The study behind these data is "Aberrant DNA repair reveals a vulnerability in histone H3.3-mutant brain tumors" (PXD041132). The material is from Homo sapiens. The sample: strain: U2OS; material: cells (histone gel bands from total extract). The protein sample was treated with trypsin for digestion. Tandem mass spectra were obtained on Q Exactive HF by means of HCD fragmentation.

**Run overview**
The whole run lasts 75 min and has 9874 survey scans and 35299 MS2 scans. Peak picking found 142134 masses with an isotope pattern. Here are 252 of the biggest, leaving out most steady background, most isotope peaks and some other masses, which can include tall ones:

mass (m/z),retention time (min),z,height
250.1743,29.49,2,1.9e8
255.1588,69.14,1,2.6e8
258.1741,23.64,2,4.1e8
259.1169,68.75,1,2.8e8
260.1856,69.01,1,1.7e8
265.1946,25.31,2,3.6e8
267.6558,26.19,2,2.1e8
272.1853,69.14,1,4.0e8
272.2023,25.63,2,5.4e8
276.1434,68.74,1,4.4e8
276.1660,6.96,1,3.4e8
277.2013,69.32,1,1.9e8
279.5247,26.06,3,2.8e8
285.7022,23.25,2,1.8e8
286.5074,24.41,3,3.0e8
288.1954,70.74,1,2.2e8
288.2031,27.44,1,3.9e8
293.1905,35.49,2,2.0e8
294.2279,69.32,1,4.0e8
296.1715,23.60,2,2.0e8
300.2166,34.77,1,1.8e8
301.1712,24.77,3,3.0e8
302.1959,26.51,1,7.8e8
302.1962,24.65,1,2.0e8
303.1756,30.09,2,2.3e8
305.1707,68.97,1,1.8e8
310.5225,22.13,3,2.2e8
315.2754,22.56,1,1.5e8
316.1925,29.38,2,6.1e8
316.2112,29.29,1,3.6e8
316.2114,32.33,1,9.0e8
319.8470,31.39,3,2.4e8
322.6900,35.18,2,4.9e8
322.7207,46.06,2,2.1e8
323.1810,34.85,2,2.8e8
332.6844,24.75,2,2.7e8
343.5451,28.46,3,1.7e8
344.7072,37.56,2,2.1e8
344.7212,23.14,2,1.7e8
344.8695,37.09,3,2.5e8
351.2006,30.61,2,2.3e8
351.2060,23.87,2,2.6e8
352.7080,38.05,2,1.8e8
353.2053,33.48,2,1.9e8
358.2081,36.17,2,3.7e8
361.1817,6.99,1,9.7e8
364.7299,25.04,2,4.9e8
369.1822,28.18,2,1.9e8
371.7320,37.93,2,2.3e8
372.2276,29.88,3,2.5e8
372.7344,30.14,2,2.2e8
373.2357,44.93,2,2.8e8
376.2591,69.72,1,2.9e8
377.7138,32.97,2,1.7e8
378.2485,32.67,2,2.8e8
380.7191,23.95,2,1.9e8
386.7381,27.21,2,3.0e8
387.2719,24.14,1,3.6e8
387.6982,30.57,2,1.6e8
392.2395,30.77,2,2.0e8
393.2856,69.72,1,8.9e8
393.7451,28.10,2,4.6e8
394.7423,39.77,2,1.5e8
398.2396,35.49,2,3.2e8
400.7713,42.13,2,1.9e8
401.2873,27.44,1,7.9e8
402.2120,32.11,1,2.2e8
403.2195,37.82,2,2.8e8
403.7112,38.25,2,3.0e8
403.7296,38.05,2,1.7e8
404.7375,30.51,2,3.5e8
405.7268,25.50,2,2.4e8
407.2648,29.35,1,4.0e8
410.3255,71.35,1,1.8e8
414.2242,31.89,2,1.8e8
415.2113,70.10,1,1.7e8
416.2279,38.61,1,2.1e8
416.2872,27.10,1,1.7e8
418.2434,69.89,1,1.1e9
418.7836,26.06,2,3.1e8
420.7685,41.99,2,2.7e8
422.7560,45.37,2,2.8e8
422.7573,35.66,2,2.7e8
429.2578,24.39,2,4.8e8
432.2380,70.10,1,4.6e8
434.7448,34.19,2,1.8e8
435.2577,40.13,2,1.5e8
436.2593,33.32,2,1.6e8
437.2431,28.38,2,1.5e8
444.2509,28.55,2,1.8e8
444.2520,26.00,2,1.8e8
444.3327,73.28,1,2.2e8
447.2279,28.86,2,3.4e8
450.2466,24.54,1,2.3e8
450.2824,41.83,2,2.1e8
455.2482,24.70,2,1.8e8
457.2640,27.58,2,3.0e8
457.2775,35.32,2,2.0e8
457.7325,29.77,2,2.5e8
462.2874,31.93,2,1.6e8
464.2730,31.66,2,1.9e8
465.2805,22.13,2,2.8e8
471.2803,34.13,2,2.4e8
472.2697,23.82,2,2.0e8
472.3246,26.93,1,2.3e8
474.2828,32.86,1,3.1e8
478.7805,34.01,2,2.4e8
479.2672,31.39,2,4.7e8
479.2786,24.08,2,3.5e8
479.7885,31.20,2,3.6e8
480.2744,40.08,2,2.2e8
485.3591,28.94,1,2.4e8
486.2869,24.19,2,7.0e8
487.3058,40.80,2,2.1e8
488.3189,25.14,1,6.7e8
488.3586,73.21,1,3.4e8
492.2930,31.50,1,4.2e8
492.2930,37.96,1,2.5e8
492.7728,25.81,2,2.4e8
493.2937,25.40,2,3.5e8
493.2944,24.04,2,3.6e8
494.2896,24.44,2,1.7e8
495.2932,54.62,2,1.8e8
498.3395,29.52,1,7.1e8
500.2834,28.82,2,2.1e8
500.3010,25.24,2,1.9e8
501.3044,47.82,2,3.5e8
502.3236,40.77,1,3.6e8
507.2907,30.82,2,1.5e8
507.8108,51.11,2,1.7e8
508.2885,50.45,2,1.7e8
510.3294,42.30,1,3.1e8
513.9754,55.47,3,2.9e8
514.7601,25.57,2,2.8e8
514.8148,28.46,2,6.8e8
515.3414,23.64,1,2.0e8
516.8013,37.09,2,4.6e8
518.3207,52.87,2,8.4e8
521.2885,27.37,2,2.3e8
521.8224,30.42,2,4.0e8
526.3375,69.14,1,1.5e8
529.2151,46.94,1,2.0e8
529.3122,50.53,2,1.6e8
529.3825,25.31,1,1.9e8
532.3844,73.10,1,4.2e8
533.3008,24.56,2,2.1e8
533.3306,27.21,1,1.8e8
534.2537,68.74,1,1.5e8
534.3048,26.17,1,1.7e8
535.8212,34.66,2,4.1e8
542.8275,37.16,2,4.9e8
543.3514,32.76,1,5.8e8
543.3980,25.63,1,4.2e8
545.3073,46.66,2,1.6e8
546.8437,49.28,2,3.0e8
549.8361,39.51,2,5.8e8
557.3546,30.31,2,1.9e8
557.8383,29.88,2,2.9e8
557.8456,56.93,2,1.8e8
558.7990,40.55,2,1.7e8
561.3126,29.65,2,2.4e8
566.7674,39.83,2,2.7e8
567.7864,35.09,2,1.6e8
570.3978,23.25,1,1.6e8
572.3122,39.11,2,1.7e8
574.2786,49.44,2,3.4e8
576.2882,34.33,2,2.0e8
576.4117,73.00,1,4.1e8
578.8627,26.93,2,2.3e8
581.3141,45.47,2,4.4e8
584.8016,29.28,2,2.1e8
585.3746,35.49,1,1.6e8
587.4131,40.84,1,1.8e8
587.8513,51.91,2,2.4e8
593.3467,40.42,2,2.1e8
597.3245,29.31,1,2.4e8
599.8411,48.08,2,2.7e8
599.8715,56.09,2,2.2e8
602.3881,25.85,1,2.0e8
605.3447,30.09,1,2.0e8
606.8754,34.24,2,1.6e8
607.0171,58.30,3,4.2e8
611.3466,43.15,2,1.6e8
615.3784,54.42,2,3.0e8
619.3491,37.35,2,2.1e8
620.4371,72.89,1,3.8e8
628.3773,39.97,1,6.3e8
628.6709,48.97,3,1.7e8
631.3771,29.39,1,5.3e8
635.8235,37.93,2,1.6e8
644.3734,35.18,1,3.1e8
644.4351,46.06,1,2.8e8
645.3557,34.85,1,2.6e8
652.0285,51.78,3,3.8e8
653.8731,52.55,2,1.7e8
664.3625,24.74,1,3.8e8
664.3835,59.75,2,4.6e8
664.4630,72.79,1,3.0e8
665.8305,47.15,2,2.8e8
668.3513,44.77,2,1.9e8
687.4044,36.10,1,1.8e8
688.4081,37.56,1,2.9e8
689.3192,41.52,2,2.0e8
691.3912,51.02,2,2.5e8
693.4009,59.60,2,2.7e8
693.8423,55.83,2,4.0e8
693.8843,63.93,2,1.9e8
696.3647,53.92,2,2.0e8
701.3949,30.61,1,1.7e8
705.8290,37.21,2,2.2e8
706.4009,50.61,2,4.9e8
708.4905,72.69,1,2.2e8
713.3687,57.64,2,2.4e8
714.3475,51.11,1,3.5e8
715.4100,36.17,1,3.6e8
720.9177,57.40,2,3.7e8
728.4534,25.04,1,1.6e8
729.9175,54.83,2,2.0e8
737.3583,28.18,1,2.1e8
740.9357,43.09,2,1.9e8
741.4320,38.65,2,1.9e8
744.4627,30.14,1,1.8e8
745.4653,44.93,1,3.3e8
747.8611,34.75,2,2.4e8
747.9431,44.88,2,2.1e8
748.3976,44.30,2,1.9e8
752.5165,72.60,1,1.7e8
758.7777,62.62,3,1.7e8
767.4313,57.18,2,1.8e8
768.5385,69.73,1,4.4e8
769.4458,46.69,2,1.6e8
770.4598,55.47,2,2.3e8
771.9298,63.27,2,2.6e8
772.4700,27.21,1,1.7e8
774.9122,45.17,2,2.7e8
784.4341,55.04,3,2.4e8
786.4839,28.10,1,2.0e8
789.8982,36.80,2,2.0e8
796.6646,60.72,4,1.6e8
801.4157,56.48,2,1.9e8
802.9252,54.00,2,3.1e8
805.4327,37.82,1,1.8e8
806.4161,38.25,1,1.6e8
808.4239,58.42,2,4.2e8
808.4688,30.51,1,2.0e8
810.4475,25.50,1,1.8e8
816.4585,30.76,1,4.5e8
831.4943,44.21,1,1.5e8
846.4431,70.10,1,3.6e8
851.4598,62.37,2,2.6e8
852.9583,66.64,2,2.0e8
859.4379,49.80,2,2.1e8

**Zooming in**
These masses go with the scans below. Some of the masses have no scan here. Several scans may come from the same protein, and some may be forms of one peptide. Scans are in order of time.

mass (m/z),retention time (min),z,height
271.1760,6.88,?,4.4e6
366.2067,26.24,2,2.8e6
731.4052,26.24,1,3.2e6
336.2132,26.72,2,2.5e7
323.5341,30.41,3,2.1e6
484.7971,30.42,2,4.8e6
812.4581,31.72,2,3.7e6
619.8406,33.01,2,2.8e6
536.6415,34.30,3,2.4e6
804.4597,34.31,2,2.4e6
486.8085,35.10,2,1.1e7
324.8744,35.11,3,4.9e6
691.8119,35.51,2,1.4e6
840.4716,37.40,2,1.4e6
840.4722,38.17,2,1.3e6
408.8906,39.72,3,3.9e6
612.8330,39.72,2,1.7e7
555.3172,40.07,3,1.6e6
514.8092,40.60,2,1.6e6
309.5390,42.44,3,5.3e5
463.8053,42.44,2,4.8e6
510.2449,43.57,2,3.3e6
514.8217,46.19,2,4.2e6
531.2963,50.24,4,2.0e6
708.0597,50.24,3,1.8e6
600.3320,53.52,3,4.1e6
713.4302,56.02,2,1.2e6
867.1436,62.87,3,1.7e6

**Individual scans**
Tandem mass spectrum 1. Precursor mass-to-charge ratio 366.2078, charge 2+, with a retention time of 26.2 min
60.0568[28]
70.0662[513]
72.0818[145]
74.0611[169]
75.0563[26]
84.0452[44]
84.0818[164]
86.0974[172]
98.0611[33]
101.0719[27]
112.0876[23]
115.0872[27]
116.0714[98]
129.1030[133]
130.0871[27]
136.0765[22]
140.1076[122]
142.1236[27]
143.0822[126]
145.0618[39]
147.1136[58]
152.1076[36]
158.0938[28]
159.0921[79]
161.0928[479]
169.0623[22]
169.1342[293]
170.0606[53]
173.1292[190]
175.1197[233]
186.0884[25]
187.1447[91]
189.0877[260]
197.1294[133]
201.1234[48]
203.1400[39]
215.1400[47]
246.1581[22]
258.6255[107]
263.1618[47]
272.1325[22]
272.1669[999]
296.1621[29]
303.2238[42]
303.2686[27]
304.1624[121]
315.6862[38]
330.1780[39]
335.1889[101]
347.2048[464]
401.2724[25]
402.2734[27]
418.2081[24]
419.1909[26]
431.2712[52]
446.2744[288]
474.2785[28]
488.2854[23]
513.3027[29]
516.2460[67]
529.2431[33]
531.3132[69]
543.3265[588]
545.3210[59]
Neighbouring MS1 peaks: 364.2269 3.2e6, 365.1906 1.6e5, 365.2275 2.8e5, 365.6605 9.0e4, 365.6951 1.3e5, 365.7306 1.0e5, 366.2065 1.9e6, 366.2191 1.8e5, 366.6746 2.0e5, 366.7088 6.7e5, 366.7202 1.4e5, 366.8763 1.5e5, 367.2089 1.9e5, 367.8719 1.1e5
Candidate: TSPVTAR
Confidence: very strong
Also possible: -
Source protein: DNA replication licensing factor MCM3 (MCM3, P25205)
Fragment ions: y5^2 272.1669, y5 543.3265, Imm-P 70.0662, a2 161.0928, y3 347.2048, int PV-CO 169.1342, y4 446.2744, b2 189.0877, y1 175.1197, int VT-CO 173.1292, a1 74.0611, Imm-V 72.0818, int PV 197.1294, int VT 201.1234, y5-H2O^2 263.1618, y3-NH3 330.1780, y6^2 315.6862, y1-NH3 158.0938, Imm-R-NH3 112.0876, y2 246.1581

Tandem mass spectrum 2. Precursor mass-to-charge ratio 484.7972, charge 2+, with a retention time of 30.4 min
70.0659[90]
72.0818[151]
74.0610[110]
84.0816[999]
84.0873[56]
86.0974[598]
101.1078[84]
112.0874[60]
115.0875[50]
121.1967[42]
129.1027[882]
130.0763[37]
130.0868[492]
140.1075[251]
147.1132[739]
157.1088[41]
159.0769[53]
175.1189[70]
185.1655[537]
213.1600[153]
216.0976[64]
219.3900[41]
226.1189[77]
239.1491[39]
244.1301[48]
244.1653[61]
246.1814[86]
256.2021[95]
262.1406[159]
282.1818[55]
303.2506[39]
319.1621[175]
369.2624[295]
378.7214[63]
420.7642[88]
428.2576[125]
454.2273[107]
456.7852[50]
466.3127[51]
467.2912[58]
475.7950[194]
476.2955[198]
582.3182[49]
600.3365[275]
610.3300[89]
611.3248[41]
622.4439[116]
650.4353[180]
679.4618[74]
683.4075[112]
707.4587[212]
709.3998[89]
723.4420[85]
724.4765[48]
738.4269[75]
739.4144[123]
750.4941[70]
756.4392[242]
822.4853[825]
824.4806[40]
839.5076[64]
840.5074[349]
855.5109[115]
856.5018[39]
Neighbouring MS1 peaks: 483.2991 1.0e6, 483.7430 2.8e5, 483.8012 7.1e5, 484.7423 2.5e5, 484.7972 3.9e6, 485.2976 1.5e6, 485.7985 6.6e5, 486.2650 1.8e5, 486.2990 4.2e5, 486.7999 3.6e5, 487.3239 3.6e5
Candidate: LVRPK[+56.0262]GDK
Confidence: strong
Also possible: -
Source protein: Serpin H1 (SERPINH1, P50454)
Fragment ions: Imm-K-NH3 84.0816, y1-H2O 129.1027, b7 822.4853, y1 147.1132, Imm-L/I 86.0974, a2 185.1655, y1-NH3 130.0868, b3 369.2624, y5 600.3365, y6 756.4392, b6 707.4587, prec-H2O^2+i 476.2955, prec-H2O^2 475.7950, b5 650.4353, y3 319.1621, y2 262.1406, b2 213.1600, Imm-V 72.0818, y7^2 428.2576, y6-NH3 739.4144, a5 622.4439, y7 855.5109, int PK[+56.0262]GD 454.2273, Imm-P 70.0659, Imm-K 101.1078, y6-H2O 738.4269, a6 679.4618, y6^2 378.7214, Imm-R-NH3 112.0874, int PK[+56.0262] 282.1818, b4 466.3127, y2-H2O 244.1301

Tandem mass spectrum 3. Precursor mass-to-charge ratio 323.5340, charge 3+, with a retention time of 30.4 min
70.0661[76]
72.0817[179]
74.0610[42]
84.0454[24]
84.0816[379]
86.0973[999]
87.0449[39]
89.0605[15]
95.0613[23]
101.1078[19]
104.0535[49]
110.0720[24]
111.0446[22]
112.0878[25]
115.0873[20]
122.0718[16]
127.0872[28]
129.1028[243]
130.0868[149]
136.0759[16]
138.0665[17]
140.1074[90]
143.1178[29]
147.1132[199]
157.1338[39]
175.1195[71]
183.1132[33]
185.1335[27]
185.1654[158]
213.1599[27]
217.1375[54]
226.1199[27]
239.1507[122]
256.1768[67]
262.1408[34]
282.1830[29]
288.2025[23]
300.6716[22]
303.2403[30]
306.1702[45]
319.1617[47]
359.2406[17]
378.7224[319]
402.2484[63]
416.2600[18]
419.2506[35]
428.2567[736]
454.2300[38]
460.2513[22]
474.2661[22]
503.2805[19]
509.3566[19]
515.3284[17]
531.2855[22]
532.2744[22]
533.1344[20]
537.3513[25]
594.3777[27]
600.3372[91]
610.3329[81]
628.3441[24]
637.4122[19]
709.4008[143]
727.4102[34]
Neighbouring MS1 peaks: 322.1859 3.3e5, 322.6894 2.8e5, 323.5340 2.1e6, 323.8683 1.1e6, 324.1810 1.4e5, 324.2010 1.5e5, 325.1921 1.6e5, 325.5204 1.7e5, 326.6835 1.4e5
The same neutral mass as scan 2, in a different charge state and at about the same time. Recurring here: scan 2's b2, y1, y2, y3, y5, y6^2 and y7^2.
Candidate: LVRPK[+56.0262]GDK
Confidence: strong
Also possible: -
Source protein: Serpin H1 (SERPINH1, P50454)
Fragment ions: Imm-L/I 86.0973, y7^2 428.2567, Imm-K-NH3 84.0816, y6^2 378.7224, y1-H2O 129.1028, y1 147.1132, Imm-V 72.0817, a2 185.1654, y1-NH3 130.0868, y5 600.3372, Imm-P 70.0661, int VR 256.1768, y3 319.1617, y1^2 74.0610, int PK[+56.0262]GD 454.2300, y7-H2O^2 419.2506, y2 262.1408, int PK[+56.0262] 282.1830, b2 213.1599, b3^2 185.1335, int VRPK[+56.0262] 537.3513, Imm-R-NH3 112.0878, y5^2 300.6716, Imm-K 101.1078, y4 503.2805

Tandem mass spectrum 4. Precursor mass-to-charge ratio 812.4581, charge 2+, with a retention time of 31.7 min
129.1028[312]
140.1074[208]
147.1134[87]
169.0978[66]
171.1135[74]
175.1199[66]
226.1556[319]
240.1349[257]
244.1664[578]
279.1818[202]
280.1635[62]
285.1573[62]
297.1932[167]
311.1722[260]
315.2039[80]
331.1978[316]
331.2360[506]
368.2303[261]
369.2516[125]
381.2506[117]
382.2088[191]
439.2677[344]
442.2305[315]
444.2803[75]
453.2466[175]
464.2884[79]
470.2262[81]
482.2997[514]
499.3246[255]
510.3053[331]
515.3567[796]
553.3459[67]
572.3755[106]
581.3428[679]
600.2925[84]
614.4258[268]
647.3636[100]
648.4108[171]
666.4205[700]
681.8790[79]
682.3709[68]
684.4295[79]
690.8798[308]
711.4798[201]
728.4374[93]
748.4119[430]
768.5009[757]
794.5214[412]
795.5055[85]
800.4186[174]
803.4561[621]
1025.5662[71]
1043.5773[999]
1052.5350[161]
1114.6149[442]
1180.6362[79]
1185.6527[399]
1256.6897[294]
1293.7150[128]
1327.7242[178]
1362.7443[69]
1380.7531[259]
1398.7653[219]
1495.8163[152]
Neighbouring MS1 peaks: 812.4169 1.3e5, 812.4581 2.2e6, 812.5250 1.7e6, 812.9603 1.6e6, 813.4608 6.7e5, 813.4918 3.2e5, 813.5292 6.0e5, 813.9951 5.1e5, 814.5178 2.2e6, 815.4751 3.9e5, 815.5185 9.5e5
Candidate: KPAAAAAP[+15.9949]GTAEKLSPK
Confidence: moderate
Also possible: -
Source protein: Serpin H1 (SERPINH1, P50454), if the peptide is right
Fragment ions: y10 1043.5773, b7 581.3428, prec-H2O^2 803.4561, y2 244.1664, y11 1114.6149, y16^2 748.4119, y12 1185.6527, b5 439.2677, b6 510.3053, b2 226.1556, y3 331.1978, y1-H2O 129.1028, b15^2 690.8798, y13 1256.6897, b4 368.2303, int PAAA 311.1722, b15 1380.7531, int PAA 240.1349, y15 1398.7653, b3-H2O 279.1818, int PAAAA 382.2088, y14 1327.7242, b11-H2O^2 453.2466, b3 297.1932, b12 1052.5350, y16 1495.8163, b14 1293.7150, y5 572.3755, b14^2 647.3636, y1 147.1134, b13 1180.6362, b15-H2O^2 681.8790, y4 444.2803, y10-H2O 1025.5662, b15-H2O 1362.7443, b15-NH3^2 682.3709, a7 553.3459, int PA 169.0978, int AAAA 285.1573, b3-NH3 280.1635

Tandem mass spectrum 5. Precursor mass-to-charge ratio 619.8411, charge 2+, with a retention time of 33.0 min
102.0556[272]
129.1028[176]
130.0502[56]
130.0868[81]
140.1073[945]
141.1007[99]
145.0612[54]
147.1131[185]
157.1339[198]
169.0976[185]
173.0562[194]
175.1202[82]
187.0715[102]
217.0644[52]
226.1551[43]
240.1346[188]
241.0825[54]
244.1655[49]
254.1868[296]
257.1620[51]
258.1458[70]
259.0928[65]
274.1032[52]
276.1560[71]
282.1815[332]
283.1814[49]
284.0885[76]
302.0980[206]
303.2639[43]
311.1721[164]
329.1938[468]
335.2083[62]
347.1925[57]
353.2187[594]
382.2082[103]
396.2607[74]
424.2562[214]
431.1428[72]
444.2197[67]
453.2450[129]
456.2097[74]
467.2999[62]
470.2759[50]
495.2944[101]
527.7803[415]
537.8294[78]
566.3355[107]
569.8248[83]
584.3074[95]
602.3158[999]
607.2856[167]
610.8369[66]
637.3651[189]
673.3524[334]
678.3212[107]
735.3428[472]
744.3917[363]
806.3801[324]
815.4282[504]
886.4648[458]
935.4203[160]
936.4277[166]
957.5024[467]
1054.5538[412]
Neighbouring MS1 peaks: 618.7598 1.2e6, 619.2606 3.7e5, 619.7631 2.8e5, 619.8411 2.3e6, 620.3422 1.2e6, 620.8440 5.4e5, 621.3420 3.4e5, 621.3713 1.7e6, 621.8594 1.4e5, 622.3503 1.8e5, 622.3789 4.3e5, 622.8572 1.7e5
Candidate: K[+56.0262]PAAAAAPGTAEK
Confidence: strong
Also possible: -
Source protein: Serpin H1 (SERPINH1, P50454)
Fragment ions: y6 602.3158, b3 353.2187, y9 815.4282, y11 957.5024, y10 886.4648, y12^2 527.7803, y12 1054.5538, y8 744.3917, y7 673.3524, b2 282.1815, a2 254.1868, Imm-E 102.0556, b4 424.2562, a1 157.1339, b7 637.3651, int PAA 240.1346, int PA 169.0976, y1 147.1131, y1-H2O 129.1028, int PAAA 311.1721, int PAAAAA 453.2450, b6 566.3355, int PAAAA 382.2082, b5 495.2944, y6-H2O 584.3074, y1-NH3 130.0868, int PGTAE 456.2097, a4 396.2607, y2 276.1560, y2-H2O 258.1458, prec-H2O^2 610.8369, b3-H2O 335.2083, a5 467.2999, y3 347.1925

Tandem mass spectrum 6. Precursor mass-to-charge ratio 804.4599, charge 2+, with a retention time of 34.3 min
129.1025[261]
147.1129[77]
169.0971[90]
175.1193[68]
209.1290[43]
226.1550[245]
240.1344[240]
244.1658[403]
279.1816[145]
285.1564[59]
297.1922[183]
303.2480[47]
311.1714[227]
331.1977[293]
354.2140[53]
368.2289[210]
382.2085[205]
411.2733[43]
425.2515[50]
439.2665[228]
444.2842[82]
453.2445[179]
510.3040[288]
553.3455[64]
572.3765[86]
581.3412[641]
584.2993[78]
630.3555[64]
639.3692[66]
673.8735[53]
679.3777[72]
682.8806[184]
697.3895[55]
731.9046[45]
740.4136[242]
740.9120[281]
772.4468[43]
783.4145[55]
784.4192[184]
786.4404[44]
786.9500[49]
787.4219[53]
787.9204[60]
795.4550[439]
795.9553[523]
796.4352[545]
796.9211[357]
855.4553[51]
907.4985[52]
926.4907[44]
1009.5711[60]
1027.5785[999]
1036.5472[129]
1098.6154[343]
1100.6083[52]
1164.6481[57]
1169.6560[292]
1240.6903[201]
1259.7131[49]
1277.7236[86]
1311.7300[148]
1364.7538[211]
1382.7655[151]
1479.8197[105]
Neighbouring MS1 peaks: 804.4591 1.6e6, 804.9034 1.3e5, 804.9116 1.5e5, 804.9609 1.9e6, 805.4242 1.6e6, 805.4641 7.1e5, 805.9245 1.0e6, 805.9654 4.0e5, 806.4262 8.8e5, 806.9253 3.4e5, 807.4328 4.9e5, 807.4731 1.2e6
Candidate: KPAAAAAPGTAEKLSPK
Confidence: very strong
Also possible: -
Source protein: Serpin H1 (SERPINH1, P50454)
Fragment ions: y10 1027.5785, b7 581.3412, prec-H2O^2+i 795.9553, prec-H2O^2 795.4550, y2 244.1658, y11 1098.6154, y3 331.1977, y12 1169.6560, b6 510.3040, y16^2+i 740.9120, y1-H2O 129.1025, b2 226.1550, y16^2 740.4136, int PAA 240.1344, b5 439.2665, int PAAA 311.1714, b15 1364.7538, b4 368.2289, int PAAAA 382.2085, y13 1240.6903, b15^2 682.8806, b3 297.1922, int PAAAAA 453.2445, y15 1382.7655, y14 1311.7300, b3-H2O 279.1816, b12 1036.5472, y16 1479.8197, int PA 169.0971, b14 1277.7236, y5 572.3765, y4 444.2842, y1 147.1129, b14^2 639.3692, b14-H2O^2 630.3555, a7 553.3455, y10-H2O 1009.5711, int AAAA 285.1564, b13 1164.6481, b15-H2O^2 673.8735, b11 907.4985, b14-H2O 1259.7131, y16-NH3^2 731.9046, a5 411.2733, b2-NH3 209.1290

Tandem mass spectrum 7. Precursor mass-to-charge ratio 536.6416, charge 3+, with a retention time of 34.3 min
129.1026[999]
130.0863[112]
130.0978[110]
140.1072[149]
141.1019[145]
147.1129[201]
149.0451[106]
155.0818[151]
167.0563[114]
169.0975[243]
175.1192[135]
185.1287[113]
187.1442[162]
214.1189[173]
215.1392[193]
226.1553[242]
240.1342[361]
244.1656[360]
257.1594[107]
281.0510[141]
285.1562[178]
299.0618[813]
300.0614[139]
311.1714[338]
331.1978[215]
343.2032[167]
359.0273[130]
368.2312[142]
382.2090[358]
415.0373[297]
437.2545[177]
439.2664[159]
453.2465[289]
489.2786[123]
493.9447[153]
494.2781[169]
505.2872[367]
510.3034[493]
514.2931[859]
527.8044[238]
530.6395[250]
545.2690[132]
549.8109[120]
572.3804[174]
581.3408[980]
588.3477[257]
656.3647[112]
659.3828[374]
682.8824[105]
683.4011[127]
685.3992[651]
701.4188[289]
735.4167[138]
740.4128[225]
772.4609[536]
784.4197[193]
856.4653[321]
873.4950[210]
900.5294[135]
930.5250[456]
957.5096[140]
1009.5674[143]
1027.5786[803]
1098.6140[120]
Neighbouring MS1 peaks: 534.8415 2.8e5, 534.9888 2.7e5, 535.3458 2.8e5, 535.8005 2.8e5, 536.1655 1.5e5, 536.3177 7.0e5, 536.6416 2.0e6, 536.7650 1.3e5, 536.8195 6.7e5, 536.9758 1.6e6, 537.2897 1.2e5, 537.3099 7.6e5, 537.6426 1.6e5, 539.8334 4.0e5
The same neutral mass as scan 6, at another charge and at about the same time. Recurring here: that scan's b15^2, y1, y2, y3, y5, y10, y11 and y16^2.
Candidate: KPAAAAAPGTAEKLSPK
Confidence: very strong
Also possible: -
Source protein: Serpin H1 (SERPINH1, P50454)
Fragment ions: y1-H2O 129.1026, b7 581.3408, y10^2 514.2931, y10 1027.5786, y7 772.4609, b6 510.3034, y9 930.5250, y10-H2O^2 505.2872, int PAA 240.1342, y2 244.1656, int PAAAA 382.2090, int PAAA 311.1714, int PAAAAA 453.2465, y6 701.4188, prec-H2O^3 530.6395, int PA 169.0975, b2 226.1553, y16^2 740.4128, y3 331.1978, y1 147.1129, int AAAA 285.1562, y8^2 437.2545, y5 572.3804, int AAA 214.1189, y16^3+i 494.2781, b5 439.2664, y16^3 493.9447, int PG 155.0818, int PA-CO 141.1019, y10-H2O 1009.5674, b4 368.2312, b9 735.4167, y11 1098.6140, y11^2 549.8109, y1-NH3 130.0863, y14^2 656.3647, b15^2 682.8824

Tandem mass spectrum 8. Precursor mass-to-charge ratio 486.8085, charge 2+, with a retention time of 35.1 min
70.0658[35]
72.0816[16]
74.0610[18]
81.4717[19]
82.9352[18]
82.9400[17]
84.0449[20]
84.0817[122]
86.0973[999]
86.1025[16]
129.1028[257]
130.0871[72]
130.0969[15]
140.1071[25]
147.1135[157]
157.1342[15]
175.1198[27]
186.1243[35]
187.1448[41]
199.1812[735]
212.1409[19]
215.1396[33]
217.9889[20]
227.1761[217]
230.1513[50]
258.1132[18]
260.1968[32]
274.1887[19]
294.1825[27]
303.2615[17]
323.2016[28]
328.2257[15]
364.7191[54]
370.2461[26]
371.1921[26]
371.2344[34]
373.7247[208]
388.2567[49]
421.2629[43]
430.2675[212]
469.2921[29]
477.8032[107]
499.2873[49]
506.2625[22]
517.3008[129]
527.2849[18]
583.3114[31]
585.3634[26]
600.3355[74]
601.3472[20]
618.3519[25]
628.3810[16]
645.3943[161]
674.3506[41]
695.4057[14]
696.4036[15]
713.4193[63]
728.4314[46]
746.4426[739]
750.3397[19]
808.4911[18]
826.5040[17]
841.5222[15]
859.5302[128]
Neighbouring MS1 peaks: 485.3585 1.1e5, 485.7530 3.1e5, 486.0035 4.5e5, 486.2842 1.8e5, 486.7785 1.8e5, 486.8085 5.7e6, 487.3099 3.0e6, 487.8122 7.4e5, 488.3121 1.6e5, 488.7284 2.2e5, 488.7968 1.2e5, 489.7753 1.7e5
Candidate: LLTKEQLK
Confidence: very strong
Also possible: -
Source protein: Serpin H1 (SERPINH1, P50454)
Fragment ions: Imm-L/I 86.0973, y6 746.4426, a2 199.1812, y1-H2O 129.1028, b2 227.1761, y7^2 430.2675, y6^2 373.7247, y5 645.3943, y1 147.1135, y4 517.3008, y7 859.5302, Imm-K-NH3 84.0817, prec-H2O^2 477.8032, y1-NH3 130.0871, b6 713.4193, y6-H2O^2 364.7191, int TK 230.1513, y3 388.2567, y4-H2O 499.2873, y6-H2O 728.4314, y7-H2O^2 421.2629, int LT-CO 187.1448, y3-NH3 371.2344, int LT 215.1396, y2 260.1968, y5^2 323.2016, y3-H2O 370.2461, int EQL 371.1921, b5 585.3634, Imm-E-H2O 84.0449, int TK-H2O 212.1409, b7-H2O 808.4911, Imm-T 74.0610, b7 826.5040, y7-H2O 841.5222, b3 328.2257, b6-H2O 695.4057

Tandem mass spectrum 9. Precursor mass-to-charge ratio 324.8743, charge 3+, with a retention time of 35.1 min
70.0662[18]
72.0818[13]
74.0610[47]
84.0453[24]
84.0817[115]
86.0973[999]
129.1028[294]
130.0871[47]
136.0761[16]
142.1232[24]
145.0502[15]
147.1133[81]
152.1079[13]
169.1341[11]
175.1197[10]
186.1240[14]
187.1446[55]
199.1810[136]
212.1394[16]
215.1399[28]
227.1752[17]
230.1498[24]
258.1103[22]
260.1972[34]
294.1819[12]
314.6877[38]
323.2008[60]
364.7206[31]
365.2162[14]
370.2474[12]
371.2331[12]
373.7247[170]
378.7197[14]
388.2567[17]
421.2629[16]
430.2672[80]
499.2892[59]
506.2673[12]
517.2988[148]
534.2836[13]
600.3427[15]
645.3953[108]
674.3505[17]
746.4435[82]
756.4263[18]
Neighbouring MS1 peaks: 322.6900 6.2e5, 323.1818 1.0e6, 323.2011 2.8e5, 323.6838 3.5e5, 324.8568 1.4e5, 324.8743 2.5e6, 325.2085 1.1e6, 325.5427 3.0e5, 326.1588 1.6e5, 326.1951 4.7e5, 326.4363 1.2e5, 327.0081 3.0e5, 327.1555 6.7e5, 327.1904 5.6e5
The same neutral mass as scan 8, at another charge and at about the same time. Recurring here: scan 8's y2, y3, y4, y5, y5^2, y6, y6^2 and y7^2.
Candidate: LLTKEQLK
Confidence: very strong
Also possible: -
Source protein: Serpin H1 (SERPINH1, P50454)
Fragment ions: Imm-L/I 86.0973, y1-H2O 129.1028, y6^2 373.7247, y4 517.2988, a2 199.1810, Imm-K-NH3 84.0817, y5 645.3953, y6 746.4435, y1 147.1133, y7^2 430.2672, y5^2 323.2008, y4-H2O 499.2892, int LT-CO 187.1446, y1-NH3 130.0871, y1^2 74.0610, y5-NH3^2 314.6877, y2 260.1972, y6-H2O^2 364.7206, int LT 215.1399, Imm-E-H2O 84.0453, int TK 230.1498, int EQ 258.1103, b2 227.1752, y3 388.2567, y7-H2O^2 421.2629, int TK-H2O 212.1394, y3-NH3 371.2331, y3-H2O 370.2474

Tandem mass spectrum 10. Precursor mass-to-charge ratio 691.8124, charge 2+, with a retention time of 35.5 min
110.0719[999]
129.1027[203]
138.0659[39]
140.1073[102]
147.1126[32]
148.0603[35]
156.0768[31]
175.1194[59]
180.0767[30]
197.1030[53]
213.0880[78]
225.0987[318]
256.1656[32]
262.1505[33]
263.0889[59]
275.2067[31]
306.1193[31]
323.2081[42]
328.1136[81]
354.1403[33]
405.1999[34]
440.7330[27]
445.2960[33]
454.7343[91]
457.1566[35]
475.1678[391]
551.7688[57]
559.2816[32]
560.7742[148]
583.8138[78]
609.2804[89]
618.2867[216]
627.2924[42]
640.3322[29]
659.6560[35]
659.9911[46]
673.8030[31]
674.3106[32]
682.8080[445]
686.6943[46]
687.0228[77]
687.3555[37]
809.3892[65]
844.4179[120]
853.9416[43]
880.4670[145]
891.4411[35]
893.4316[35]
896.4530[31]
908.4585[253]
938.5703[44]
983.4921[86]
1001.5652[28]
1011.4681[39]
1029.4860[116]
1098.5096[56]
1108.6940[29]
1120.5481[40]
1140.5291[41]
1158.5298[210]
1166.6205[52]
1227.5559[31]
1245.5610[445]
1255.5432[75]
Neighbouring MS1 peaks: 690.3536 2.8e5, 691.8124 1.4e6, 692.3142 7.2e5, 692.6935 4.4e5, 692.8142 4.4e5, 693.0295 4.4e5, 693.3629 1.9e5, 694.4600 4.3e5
Candidate: HSEGLREVPDDE
Confidence: very strong
Also possible: -
Source protein: MTOR-associated protein MEAK7 (MEAK7, Q6P9B6)
Fragment ions: Imm-H 110.0719, prec-H2O^2 682.8080, y11 1245.5610, y4 475.1678, b2 225.0987, b8 908.4585, b11^2 618.2867, y10 1158.5298, b10^2 560.7742, a8 880.4670, y9 1029.4860, b8^2 454.7343, b11-H2O^2 609.2804, int PDD 328.1136, int PD 213.0880, b7 809.3892, y2 263.0889, b10-H2O^2 551.7688, a2 197.1030, y10-H2O 1140.5291, b10 1120.5481, y9-H2O 1011.4681, y4-H2O 457.1566, y1 148.0603, b8-NH3 891.4411, b7^2 405.1999, b3 354.1403, y11-H2O 1227.5559

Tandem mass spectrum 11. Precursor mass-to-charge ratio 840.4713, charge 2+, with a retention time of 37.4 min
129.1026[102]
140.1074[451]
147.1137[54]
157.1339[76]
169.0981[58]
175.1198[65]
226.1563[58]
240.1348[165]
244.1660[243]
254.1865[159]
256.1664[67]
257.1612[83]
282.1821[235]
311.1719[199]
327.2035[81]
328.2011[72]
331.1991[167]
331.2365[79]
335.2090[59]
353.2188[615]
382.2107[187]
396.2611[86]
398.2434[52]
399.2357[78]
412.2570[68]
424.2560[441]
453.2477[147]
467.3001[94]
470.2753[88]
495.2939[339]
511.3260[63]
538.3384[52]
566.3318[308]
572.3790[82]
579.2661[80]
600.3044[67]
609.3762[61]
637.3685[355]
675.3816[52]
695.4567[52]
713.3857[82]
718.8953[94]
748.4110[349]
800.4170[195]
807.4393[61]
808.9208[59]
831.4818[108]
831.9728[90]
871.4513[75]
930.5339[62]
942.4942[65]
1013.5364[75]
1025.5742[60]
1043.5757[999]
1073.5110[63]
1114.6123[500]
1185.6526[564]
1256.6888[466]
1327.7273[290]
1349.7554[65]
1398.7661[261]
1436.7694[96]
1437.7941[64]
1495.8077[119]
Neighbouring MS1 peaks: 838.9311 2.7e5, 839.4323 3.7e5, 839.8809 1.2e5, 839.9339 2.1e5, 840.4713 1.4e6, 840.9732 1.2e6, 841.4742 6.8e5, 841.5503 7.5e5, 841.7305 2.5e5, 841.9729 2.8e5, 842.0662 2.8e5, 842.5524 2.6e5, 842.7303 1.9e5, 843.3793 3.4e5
Candidate: K[+72.0211]PAAAAAPGTAEKLSPK
Confidence: very weak
Also possible: -
Source protein: Serpin H1 (SERPINH1, P50454), if the peptide is right
Fragment ions: y2 244.1660, y3 331.1991, prec-H2O^2 831.4818, y1-H2O 129.1026, b15 1436.7694, b15^2 718.8953, prec-NH3^2 831.9728, y5 572.3790, b14 1349.7554, y9 930.5339, b9 807.4393, y2-H2O 226.1563, y1 147.1137, b14^2 675.3816

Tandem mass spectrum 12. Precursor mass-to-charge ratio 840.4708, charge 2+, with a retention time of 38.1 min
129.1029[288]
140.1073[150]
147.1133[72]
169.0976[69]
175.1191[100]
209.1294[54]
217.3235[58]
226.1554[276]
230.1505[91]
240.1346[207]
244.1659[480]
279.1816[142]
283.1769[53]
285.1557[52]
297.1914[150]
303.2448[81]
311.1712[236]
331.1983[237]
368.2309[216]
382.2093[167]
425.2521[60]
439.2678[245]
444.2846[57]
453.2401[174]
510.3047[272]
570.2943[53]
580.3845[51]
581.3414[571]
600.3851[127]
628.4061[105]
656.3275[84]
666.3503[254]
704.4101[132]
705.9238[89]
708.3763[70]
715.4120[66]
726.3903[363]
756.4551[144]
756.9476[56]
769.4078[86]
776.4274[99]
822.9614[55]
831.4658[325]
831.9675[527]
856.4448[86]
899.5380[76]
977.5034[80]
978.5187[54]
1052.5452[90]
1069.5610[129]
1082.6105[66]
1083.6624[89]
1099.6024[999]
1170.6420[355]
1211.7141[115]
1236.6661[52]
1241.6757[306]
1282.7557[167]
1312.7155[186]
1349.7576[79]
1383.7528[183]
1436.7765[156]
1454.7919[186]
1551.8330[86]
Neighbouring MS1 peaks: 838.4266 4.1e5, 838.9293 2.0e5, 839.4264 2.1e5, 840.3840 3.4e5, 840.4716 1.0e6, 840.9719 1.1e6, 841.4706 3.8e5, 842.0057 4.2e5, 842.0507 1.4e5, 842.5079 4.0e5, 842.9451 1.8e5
Relative to scan 6, the neutral mass is about 72.02 Da heavier. Shared peaks include that scan's b4, b5, b6, b7, y1, y2, y3 and y4. Moved by the same mass: scan 6's b13 to 1236.6661, b14 to 1349.7576, b15 to 1436.7765, y10 to 1099.6024, y11 to 1170.6420.
Candidate: KPAAAAAPGTAEK[+72.0211]LSPK
Confidence: moderate
Also possible: -
Source protein: Serpin H1 (SERPINH1, P50454), if the peptide is right
Fragment ions: y10 1099.6024, b7 581.3414, prec-NH3^2 831.9675, y2 244.1659, y11 1170.6420, prec-H2O^2 831.4658, y12 1241.6757, y1-H2O 129.1029, b2 226.1554, b6 510.3047, b5 439.2678, y3 331.1983, int PAAA 311.1712, b4 368.2309, int PAA 240.1346, y13 1312.7155, y15 1454.7919, y14 1383.7528, int PAAAA 382.2093, b15 1436.7765, b3 297.1914, b3-H2O 279.1816, y16^2 776.4274, y16 1551.8330, int PGTAEK[+72.0211] 656.3275, b14 1349.7576, y1 147.1133, int PA 169.0976, y4 444.2846, b2-NH3 209.1294, int AAAA 285.1557, b13 1236.6661

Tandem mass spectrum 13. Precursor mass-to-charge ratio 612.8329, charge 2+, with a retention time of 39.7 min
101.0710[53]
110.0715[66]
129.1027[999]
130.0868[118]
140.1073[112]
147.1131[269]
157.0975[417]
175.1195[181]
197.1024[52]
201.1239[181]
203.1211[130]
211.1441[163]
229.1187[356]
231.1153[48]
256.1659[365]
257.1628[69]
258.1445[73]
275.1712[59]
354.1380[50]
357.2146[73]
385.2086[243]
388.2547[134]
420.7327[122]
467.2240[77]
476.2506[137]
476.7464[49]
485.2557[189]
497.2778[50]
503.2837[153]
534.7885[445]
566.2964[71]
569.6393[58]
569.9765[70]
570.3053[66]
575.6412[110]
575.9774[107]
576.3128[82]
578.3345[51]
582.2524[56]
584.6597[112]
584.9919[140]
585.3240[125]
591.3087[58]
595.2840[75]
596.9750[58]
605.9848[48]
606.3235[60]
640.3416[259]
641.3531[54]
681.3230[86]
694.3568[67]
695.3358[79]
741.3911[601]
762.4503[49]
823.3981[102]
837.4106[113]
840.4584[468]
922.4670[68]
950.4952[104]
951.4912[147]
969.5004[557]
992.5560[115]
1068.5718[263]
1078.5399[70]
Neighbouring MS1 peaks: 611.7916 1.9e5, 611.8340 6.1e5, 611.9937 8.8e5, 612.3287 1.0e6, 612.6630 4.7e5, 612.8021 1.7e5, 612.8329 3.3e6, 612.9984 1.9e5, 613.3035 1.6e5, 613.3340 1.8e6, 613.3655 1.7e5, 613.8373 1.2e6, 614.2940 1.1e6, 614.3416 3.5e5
Candidate: GVVEVTHDLQK
Confidence: very strong
Also possible: -
Source protein: Serpin H1 (SERPINH1, P50454)
Fragment ions: a2 129.1027, y6 741.3911, y8 969.5004, y7 840.4584, y9^2 534.7885, b2 157.0975, b3 256.1659, int VE 229.1187, y1 147.1131, y9 1068.5718, y5 640.3416, b4 385.2086, y8^2 485.2557, int VT 201.1239, y4 503.2837, y8-H2O 951.4912, y8-H2O^2 476.2506, y3 388.2547, b6 585.3240, y7^2 420.7327, y1-NH3 130.0868, b8 837.4106, b9 950.4952, int EVTH 467.2240, a4 357.2146, y2-NH3 258.1445, y2-H2O 257.1628, Imm-H 110.0715, y2 275.1712, Imm-Q 101.0710

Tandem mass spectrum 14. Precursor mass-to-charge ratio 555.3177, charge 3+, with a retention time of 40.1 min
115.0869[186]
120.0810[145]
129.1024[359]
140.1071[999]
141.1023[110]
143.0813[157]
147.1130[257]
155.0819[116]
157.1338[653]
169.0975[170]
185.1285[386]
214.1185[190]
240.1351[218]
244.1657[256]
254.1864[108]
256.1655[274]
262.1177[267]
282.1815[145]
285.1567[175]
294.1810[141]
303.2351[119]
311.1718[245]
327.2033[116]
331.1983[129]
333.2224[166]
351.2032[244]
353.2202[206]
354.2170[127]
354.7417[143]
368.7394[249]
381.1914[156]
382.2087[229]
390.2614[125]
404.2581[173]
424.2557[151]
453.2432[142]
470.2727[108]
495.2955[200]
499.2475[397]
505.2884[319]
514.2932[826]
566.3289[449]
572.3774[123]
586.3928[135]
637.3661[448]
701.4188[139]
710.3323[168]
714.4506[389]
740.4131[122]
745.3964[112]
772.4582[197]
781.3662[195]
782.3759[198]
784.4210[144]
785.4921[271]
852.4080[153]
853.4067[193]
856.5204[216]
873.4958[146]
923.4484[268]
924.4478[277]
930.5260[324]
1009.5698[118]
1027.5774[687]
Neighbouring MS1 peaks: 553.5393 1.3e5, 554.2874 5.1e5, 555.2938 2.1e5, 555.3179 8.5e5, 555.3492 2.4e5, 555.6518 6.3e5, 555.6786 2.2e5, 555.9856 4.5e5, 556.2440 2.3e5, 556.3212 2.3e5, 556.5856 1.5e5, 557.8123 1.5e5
Against scan 6, this peptide measures about 56.03 Da heavier. The peaks in common include scan 6's y1, y2, y3, y5, y10 and y16^2. Moved by the same mass: scan 6's b2 to 282.1815, b3 to 353.2202, b4 to 424.2557, b5 to 495.2955, b6 to 566.3289.
Candidate: [+56.0262]-KPAAAAAPGTAEKLSPK
Confidence: weak
Also possible: K[+56.0262]PAAAAAPGTAEKLSPK [weak]
Source protein: Serpin H1 (SERPINH1, P50454)
Fragment ions (top candidate): y10^2 514.2932, y10 1027.5774, a1 157.1338, b6 566.3289, b7 637.3661, b1 185.1285, y1-H2O 129.1024, y9 930.5260, y10-H2O^2 505.2884, y1 147.1130, y2 244.1657, int PAAA 311.1718, int PAAAA 382.2087, int PAA 240.1351, b3 353.2202, b5 495.2955, y7 772.4582, int AAA 214.1185, int AA-CO 115.0869, int AAAA 285.1567, int PA 169.0975, int AA 143.0813, b4 424.2557, b2 282.1815, int PAAAAA 453.2432, y6 701.4188, y3 331.1983, y5 572.3774, y16^2 740.4131, y10-H2O 1009.5698, int PG 155.0819, int PA-CO 141.1023, a2 254.1864

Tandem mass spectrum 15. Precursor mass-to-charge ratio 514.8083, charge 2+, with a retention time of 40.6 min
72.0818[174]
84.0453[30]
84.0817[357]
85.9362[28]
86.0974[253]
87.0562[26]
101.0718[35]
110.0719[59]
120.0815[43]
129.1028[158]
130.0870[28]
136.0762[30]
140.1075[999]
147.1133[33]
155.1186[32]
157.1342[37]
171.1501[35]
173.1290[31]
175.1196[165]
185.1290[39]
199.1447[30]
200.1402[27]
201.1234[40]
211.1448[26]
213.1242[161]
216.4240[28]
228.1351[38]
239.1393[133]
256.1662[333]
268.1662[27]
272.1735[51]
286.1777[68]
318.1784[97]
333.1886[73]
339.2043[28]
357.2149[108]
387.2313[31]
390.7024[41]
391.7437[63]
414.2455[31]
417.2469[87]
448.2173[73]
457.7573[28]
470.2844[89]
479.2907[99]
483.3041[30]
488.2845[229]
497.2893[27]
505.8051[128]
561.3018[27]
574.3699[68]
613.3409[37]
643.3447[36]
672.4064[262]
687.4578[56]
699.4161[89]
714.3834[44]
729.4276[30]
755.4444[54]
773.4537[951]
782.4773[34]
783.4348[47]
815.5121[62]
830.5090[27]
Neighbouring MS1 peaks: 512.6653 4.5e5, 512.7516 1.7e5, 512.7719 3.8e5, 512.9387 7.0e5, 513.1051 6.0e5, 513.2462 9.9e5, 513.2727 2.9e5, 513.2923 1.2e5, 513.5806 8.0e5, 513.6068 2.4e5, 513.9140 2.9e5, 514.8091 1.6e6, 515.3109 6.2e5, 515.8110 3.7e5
Candidate: none found

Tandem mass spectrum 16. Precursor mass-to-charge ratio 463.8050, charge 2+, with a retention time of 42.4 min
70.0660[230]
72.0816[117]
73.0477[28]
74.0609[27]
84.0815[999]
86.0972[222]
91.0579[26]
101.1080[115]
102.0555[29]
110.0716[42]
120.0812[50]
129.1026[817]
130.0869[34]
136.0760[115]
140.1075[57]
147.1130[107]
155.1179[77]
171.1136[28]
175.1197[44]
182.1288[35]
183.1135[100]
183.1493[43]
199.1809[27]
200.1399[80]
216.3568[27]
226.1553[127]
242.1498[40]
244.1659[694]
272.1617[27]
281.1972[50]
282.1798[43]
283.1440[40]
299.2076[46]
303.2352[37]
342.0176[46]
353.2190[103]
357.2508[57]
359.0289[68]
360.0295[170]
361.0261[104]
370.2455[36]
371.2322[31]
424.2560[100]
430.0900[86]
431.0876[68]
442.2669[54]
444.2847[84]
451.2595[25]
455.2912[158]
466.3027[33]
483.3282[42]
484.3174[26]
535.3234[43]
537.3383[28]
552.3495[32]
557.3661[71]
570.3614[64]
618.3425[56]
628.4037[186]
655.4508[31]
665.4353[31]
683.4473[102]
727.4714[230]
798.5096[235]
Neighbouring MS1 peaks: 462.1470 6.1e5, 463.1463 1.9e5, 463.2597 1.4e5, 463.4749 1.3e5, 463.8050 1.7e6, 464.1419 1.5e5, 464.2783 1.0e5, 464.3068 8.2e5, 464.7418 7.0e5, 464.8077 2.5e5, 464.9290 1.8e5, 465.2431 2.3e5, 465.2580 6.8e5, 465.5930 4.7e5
Candidate: KAVAISLPK
Confidence: very strong
Also possible: -
Source protein: Serpin H1 (SERPINH1, P50454)
Fragment ions: Imm-K-NH3 84.0815, y1-H2O 129.1026, y2 244.1659, y8 798.5096, Imm-P 70.0660, y7 727.4714, Imm-L/I 86.0972, y6 628.4037, prec-NH3^2 455.2912, y2-H2O 226.1553, Imm-V 72.0816, a1 101.1080, y1 147.1130, b4-NH3 353.2190, b7 683.4473, b2-NH3 183.1135, y4 444.2847, b2 200.1399, y5 557.3661, b6 570.3614, y3 357.2508, b3-H2O 281.1972, b3 299.2076, b3-NH3 282.1798, b5 483.3282, int AVA 242.1498, b4 370.2455, b2-H2O 182.1288, y1-NH3 130.0869, b5-NH3 466.3027, b6-H2O 552.3495, int VAIS 371.2322, b7-H2O 665.4353, a7 655.4508, int AV 171.1136, int AIS 272.1617

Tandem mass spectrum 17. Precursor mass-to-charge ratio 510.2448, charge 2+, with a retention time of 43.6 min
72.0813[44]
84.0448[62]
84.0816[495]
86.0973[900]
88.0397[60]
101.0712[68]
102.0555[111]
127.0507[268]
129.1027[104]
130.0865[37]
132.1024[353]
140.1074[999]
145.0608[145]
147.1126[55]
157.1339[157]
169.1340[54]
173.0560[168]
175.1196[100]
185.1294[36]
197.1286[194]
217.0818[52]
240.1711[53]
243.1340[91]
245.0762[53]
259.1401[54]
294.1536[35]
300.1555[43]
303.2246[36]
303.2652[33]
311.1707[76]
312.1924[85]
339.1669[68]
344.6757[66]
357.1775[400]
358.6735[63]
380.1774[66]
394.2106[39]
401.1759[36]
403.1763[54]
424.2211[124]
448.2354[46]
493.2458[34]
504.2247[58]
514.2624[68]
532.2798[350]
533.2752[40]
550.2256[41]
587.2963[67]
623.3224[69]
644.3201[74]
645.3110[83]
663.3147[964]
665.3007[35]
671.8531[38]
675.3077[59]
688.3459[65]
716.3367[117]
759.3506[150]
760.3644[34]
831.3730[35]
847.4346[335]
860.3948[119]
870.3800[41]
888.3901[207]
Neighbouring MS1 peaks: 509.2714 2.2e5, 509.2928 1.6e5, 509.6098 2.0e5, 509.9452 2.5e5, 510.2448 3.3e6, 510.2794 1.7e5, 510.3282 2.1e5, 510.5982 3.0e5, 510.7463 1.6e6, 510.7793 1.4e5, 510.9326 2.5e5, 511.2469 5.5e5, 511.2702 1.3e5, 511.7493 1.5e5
Candidate: GDK[+56.0262]MRDEL
Confidence: strong
Also possible: -
Source protein: Serpin H1 (SERPINH1, P50454)
Fragment ions: y5 663.3147, Imm-L/I 86.0973, b3 357.1775, y1 132.1024, y6 847.4346, b7 888.3901, b2 173.0560, b6 759.3506, a2 145.0608, y6^2 424.2211, a7 860.3948, Imm-E 102.0555, y2-H2O 243.1340, b5 644.3201, b3-H2O 339.1669, y4-H2O 514.2624, int DK[+56.0262]MR 587.2963, b6^2 380.1774, Imm-E-H2O 84.0448, Imm-D 88.0397, int MRD 403.1763, int DE 245.0762, int DE-CO 217.0818, int DK[+56.0262] 300.1555, b7-H2O 870.3800, int RDE 401.1759

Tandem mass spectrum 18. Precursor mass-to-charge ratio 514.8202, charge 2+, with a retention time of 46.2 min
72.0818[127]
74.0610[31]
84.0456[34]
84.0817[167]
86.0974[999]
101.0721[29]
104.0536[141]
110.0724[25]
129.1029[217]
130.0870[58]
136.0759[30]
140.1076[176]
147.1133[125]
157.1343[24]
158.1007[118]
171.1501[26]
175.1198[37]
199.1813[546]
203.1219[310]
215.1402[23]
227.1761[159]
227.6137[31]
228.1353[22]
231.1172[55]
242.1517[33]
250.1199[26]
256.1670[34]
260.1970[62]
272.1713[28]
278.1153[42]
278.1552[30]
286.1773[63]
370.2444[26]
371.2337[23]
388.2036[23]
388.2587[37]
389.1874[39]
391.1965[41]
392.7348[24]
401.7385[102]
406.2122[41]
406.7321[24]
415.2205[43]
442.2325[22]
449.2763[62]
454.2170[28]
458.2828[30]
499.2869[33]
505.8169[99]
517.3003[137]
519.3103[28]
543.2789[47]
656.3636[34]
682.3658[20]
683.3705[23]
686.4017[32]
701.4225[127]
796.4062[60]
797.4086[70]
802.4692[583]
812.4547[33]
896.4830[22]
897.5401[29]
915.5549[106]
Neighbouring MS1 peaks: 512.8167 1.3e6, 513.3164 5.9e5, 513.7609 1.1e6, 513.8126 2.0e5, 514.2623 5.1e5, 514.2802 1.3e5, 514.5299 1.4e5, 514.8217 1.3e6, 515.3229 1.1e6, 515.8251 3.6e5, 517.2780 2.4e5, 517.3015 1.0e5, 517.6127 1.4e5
Against scan 8, the neutral mass is about 56.02 Da heavier. The peaks in common include scan 8's b2, y1, y2, y3 and y4. Shifted by that mass, divided by the ion's charge: scan 8's y5 to 701.4225, y6 to 802.4692, y6^2 to 401.7385, y7 to 915.5549, y7^2 to 458.2828.
Candidate: LLTK[+56.0262]EQLK
Confidence: strong
Also possible: -
Source protein: Serpin H1 (SERPINH1, P50454)
Fragment ions: Imm-L/I 86.0974, y6 802.4692, a2 199.1813, y1-H2O 129.1029, Imm-K-NH3 84.0817, b2 227.1761, y4 517.3003, y5 701.4225, y1 147.1133, y7 915.5549, y6^2 401.7385, prec-H2O^2 505.8169, int TK[+56.0262] 286.1773, y2 260.1970, y7-H2O^2 449.2763, y1-NH3 130.0870, int TK[+56.0262]EQ 543.2789, int TK[+56.0262]E 415.2205, y3 388.2587, Imm-E-H2O 84.0456, int QL 242.1517, y4-H2O 499.2869, Imm-T 74.0610, y7^2 458.2828, Imm-Q 101.0721, y7-H2O 897.5401, y3-H2O 370.2444, y6-H2O^2 392.7348, int LT 215.1402, y3-NH3 371.2337, int K[+56.0262]EQ 442.2325

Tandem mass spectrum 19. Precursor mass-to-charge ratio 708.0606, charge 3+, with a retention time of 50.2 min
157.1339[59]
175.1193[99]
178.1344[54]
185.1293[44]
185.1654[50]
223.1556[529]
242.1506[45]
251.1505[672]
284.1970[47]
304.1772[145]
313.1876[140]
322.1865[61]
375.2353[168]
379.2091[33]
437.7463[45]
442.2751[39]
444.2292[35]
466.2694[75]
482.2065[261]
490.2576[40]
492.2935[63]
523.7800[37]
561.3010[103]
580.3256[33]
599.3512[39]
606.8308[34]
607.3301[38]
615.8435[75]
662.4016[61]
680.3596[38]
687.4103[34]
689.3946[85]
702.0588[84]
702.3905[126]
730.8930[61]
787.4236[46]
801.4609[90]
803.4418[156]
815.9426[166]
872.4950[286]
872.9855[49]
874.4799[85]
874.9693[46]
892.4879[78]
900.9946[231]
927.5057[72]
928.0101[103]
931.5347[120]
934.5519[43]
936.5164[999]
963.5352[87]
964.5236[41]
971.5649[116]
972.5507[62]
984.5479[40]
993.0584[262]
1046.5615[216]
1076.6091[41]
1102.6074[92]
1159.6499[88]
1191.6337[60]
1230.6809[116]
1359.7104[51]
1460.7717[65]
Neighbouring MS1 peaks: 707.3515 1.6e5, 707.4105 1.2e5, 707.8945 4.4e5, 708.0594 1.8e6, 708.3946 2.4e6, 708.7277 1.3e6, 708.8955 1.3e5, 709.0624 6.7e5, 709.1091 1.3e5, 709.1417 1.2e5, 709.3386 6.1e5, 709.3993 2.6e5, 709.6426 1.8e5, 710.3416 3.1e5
Candidate: HLAGLGLTEAIDKNKADLSR
Confidence: very strong
Also possible: -
Source protein: Serpin H1 (SERPINH1, P50454)
Fragment ions: y18^2 936.5164, b2 251.1505, a2 223.1556, y16^2 872.4950, y19^2 993.0584, y17^2 900.9946, y9 1046.5615, y3 375.2353, y15^2 815.9426, y7 803.4418, b3-H2O 304.1772, prec-NH3^3 702.3905, y8 931.5347, y11 1230.6809, y5 561.3010, y18-NH3^2 928.0101, y1 175.1193, y10 1159.6499, b10 963.5352, b17^2 874.4799, y6 689.3946, prec-H2O^3 702.0588, b9 892.4879, y11^2 615.8435, y8^2 466.2694, y18-H2O^2 927.5057, y13 1460.7717, b5 492.2935, y13^2 730.8930, b3 322.1865, b7 662.4016, b12 1191.6337, int LA-CO 157.1339, y12 1359.7104, int LGL 284.1970, y14^2 787.4236, b9-H2O^2 437.7463, int LAG 242.1506, int LA 185.1293, b11 1076.6091, y4 490.2576, y19-NH3^2 984.5479, int KNKA 442.2751, y11-NH3^2 607.3301, y12^2 680.3596, y9^2 523.7800, y11-H2O^2 606.8308, y10^2 580.3256, b4 379.2091

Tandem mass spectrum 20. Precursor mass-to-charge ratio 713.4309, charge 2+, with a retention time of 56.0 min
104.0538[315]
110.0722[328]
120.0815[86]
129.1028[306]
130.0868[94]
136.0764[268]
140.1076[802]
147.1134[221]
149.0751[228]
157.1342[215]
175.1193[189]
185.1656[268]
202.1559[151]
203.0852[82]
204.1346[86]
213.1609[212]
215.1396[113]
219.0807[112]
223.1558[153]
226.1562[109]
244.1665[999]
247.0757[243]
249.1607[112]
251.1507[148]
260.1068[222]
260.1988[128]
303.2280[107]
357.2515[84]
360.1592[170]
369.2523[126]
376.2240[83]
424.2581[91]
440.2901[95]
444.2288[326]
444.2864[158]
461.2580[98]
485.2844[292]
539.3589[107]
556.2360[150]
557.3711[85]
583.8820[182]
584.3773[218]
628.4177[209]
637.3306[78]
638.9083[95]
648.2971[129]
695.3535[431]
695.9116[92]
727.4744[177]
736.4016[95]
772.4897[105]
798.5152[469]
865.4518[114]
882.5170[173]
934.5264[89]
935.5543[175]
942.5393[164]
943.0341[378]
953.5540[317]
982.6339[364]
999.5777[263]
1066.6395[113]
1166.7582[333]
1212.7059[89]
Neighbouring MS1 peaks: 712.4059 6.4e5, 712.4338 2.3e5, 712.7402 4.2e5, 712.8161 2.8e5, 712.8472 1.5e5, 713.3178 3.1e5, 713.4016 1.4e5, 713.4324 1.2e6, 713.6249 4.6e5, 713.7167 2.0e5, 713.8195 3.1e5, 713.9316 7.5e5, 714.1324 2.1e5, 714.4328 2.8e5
Against scan 16, this peptide measures about 499.25 Da heavier. Shared peaks include that scan's y1, y2, y3, y4, y5, y7 and y8.
Candidate: MQK[+56.0262]K[+56.0262]AVAISLPK
Confidence: strong
Also possible: -
Source protein: Serpin H1 (SERPINH1, P50454)
Fragment ions: y2 244.1665, y8 798.5152, y9 982.6339, y10 1166.7582, b3 444.2288, Imm-M 104.0538, y1-H2O 129.1028, b2 260.1068, y1 147.1134, y10^2 583.8820, y7 727.4744, y4 444.2864, y2-H2O 226.1562, y5-H2O 539.3589, int K[+56.0262]K[+56.0262]A 440.2901, y11-H2O^2 638.9083, y1-NH3 130.0868, y5 557.3711, y3 357.2515

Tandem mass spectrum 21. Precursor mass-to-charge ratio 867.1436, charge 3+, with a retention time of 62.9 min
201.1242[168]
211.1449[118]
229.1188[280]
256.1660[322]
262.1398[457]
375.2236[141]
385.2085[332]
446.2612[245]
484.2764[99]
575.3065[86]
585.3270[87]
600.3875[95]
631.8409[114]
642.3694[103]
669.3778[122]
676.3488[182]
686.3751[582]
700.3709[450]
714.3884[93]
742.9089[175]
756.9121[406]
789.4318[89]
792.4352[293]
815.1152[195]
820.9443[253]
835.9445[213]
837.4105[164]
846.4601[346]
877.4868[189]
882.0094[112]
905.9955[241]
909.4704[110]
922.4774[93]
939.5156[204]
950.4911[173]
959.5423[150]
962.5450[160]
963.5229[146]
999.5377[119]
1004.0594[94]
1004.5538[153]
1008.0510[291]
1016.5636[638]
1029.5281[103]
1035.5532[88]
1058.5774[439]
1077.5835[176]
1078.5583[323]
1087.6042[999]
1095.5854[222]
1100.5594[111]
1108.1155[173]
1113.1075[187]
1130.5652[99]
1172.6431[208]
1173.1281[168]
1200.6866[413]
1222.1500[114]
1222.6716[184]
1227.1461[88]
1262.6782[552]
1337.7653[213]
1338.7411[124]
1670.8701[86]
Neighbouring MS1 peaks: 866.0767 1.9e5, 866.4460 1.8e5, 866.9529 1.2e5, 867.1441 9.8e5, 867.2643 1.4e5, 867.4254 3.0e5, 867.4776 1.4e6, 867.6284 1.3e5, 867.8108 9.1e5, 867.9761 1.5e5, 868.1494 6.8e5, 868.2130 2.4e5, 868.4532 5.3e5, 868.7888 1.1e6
Compared with scan 13, the neutral mass is about 1374.76 Da heavier. The peaks in common include that scan's b3, b4, b6, b8 and b9. Shifted by that mass, divided by the ion's charge: scan 13's y7^2 to 1108.1155 (y20^2 here), y8^2 to 1172.6431 (y21^2 here), y9^2 to 1222.1500 (y22^2 here).
Candidate: GVVEVTHDLQK[+56.0262]HLAGLGLTEAIDK
Confidence: strong
Also possible: -
Source protein: Serpin H1 (SERPINH1, P50454)
Fragment ions: y11 1087.6042, y10 1016.5636, b11 1262.6782, y2 262.1398, b12^2 700.3709, y19^2 1058.5774, y12 1200.6866, b13^2 756.9121, y8 846.4601, b4 385.2085, b10 1078.5583, b3 256.1660, b14^2 792.4352, y18^2 1008.0510, int VE 229.1188, b15^2 820.9443, y4 446.2612, b17^2 905.9955, y21^2 1172.6431, y17^2 939.5156, y22^3 815.1152, b16^2 877.4868, b21^2 1113.1075, y6 676.3488, b20^2 1077.5835, b9 950.4911, y20^2 1108.1155, int VT 201.1242, b8 837.4105, b18^2 962.5450, b19-NH3^2 1004.5538, y9 959.5423, y3 375.2236, y13^2 669.3778, y10-NH3 999.5377, y22^2 1222.1500, b11^2 631.8409, y16^2 882.0094, b5 484.2764, b19-H2O^2 1004.0594, y7 789.4318, b23^2 1227.1461, b6 585.3270, y5 575.3065

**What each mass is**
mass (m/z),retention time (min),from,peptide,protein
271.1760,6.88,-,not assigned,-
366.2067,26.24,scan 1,TSPVTAR,MCM3
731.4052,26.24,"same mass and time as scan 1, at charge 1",TSPVTAR,MCM3
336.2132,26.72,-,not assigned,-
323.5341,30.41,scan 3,LVRPK[+56.0262]GDK,SERPINH1
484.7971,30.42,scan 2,LVRPK[+56.0262]GDK,SERPINH1
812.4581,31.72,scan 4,KPAAAAAP[+15.9949]GTAEKLSPK (uncertain),"SERPINH1, if the peptide is right"
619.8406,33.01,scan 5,K[+56.0262]PAAAAAPGTAEK,SERPINH1
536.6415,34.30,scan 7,KPAAAAAPGTAEKLSPK,SERPINH1
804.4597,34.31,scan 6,KPAAAAAPGTAEKLSPK,SERPINH1
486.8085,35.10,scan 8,LLTKEQLK,SERPINH1
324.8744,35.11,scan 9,LLTKEQLK,SERPINH1
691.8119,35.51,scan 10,HSEGLREVPDDE,MEAK7
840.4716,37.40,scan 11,K[+72.0211]PAAAAAPGTAEKLSPK (only a guess),"SERPINH1, if the peptide is right"
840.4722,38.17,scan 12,KPAAAAAPGTAEK[+72.0211]LSPK (uncertain),"SERPINH1, if the peptide is right"
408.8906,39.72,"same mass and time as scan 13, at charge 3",GVVEVTHDLQK,SERPINH1
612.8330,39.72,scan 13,GVVEVTHDLQK,SERPINH1
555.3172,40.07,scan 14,[+56.0262]-KPAAAAAPGTAEKLSPK (site uncertain),SERPINH1
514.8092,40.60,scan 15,not assigned,-
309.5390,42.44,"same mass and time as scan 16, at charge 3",KAVAISLPK,SERPINH1
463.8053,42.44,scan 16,KAVAISLPK,SERPINH1
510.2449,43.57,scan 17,GDK[+56.0262]MRDEL,SERPINH1
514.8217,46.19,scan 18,LLTK[+56.0262]EQLK,SERPINH1
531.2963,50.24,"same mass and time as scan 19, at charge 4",HLAGLGLTEAIDKNKADLSR,SERPINH1
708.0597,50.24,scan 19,HLAGLGLTEAIDKNKADLSR,SERPINH1
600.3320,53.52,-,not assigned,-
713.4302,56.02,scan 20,MQK[+56.0262]K[+56.0262]AVAISLPK,SERPINH1
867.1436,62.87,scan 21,GVVEVTHDLQK[+56.0262]HLAGLGLTEAIDK,SERPINH1

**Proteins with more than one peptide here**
- Scans 2, 3, 5, 6, 7, 8, 9, 13, 14, 16, 17, 18, 19, 20 and 21: 10 peptides of Serpin H1 (SERPINH1, P50454). These scans cover residues 23-39, 284-291, 297-339 and 406-418 of its 418 residues. Scans 4, 11 and 12 may belong here too.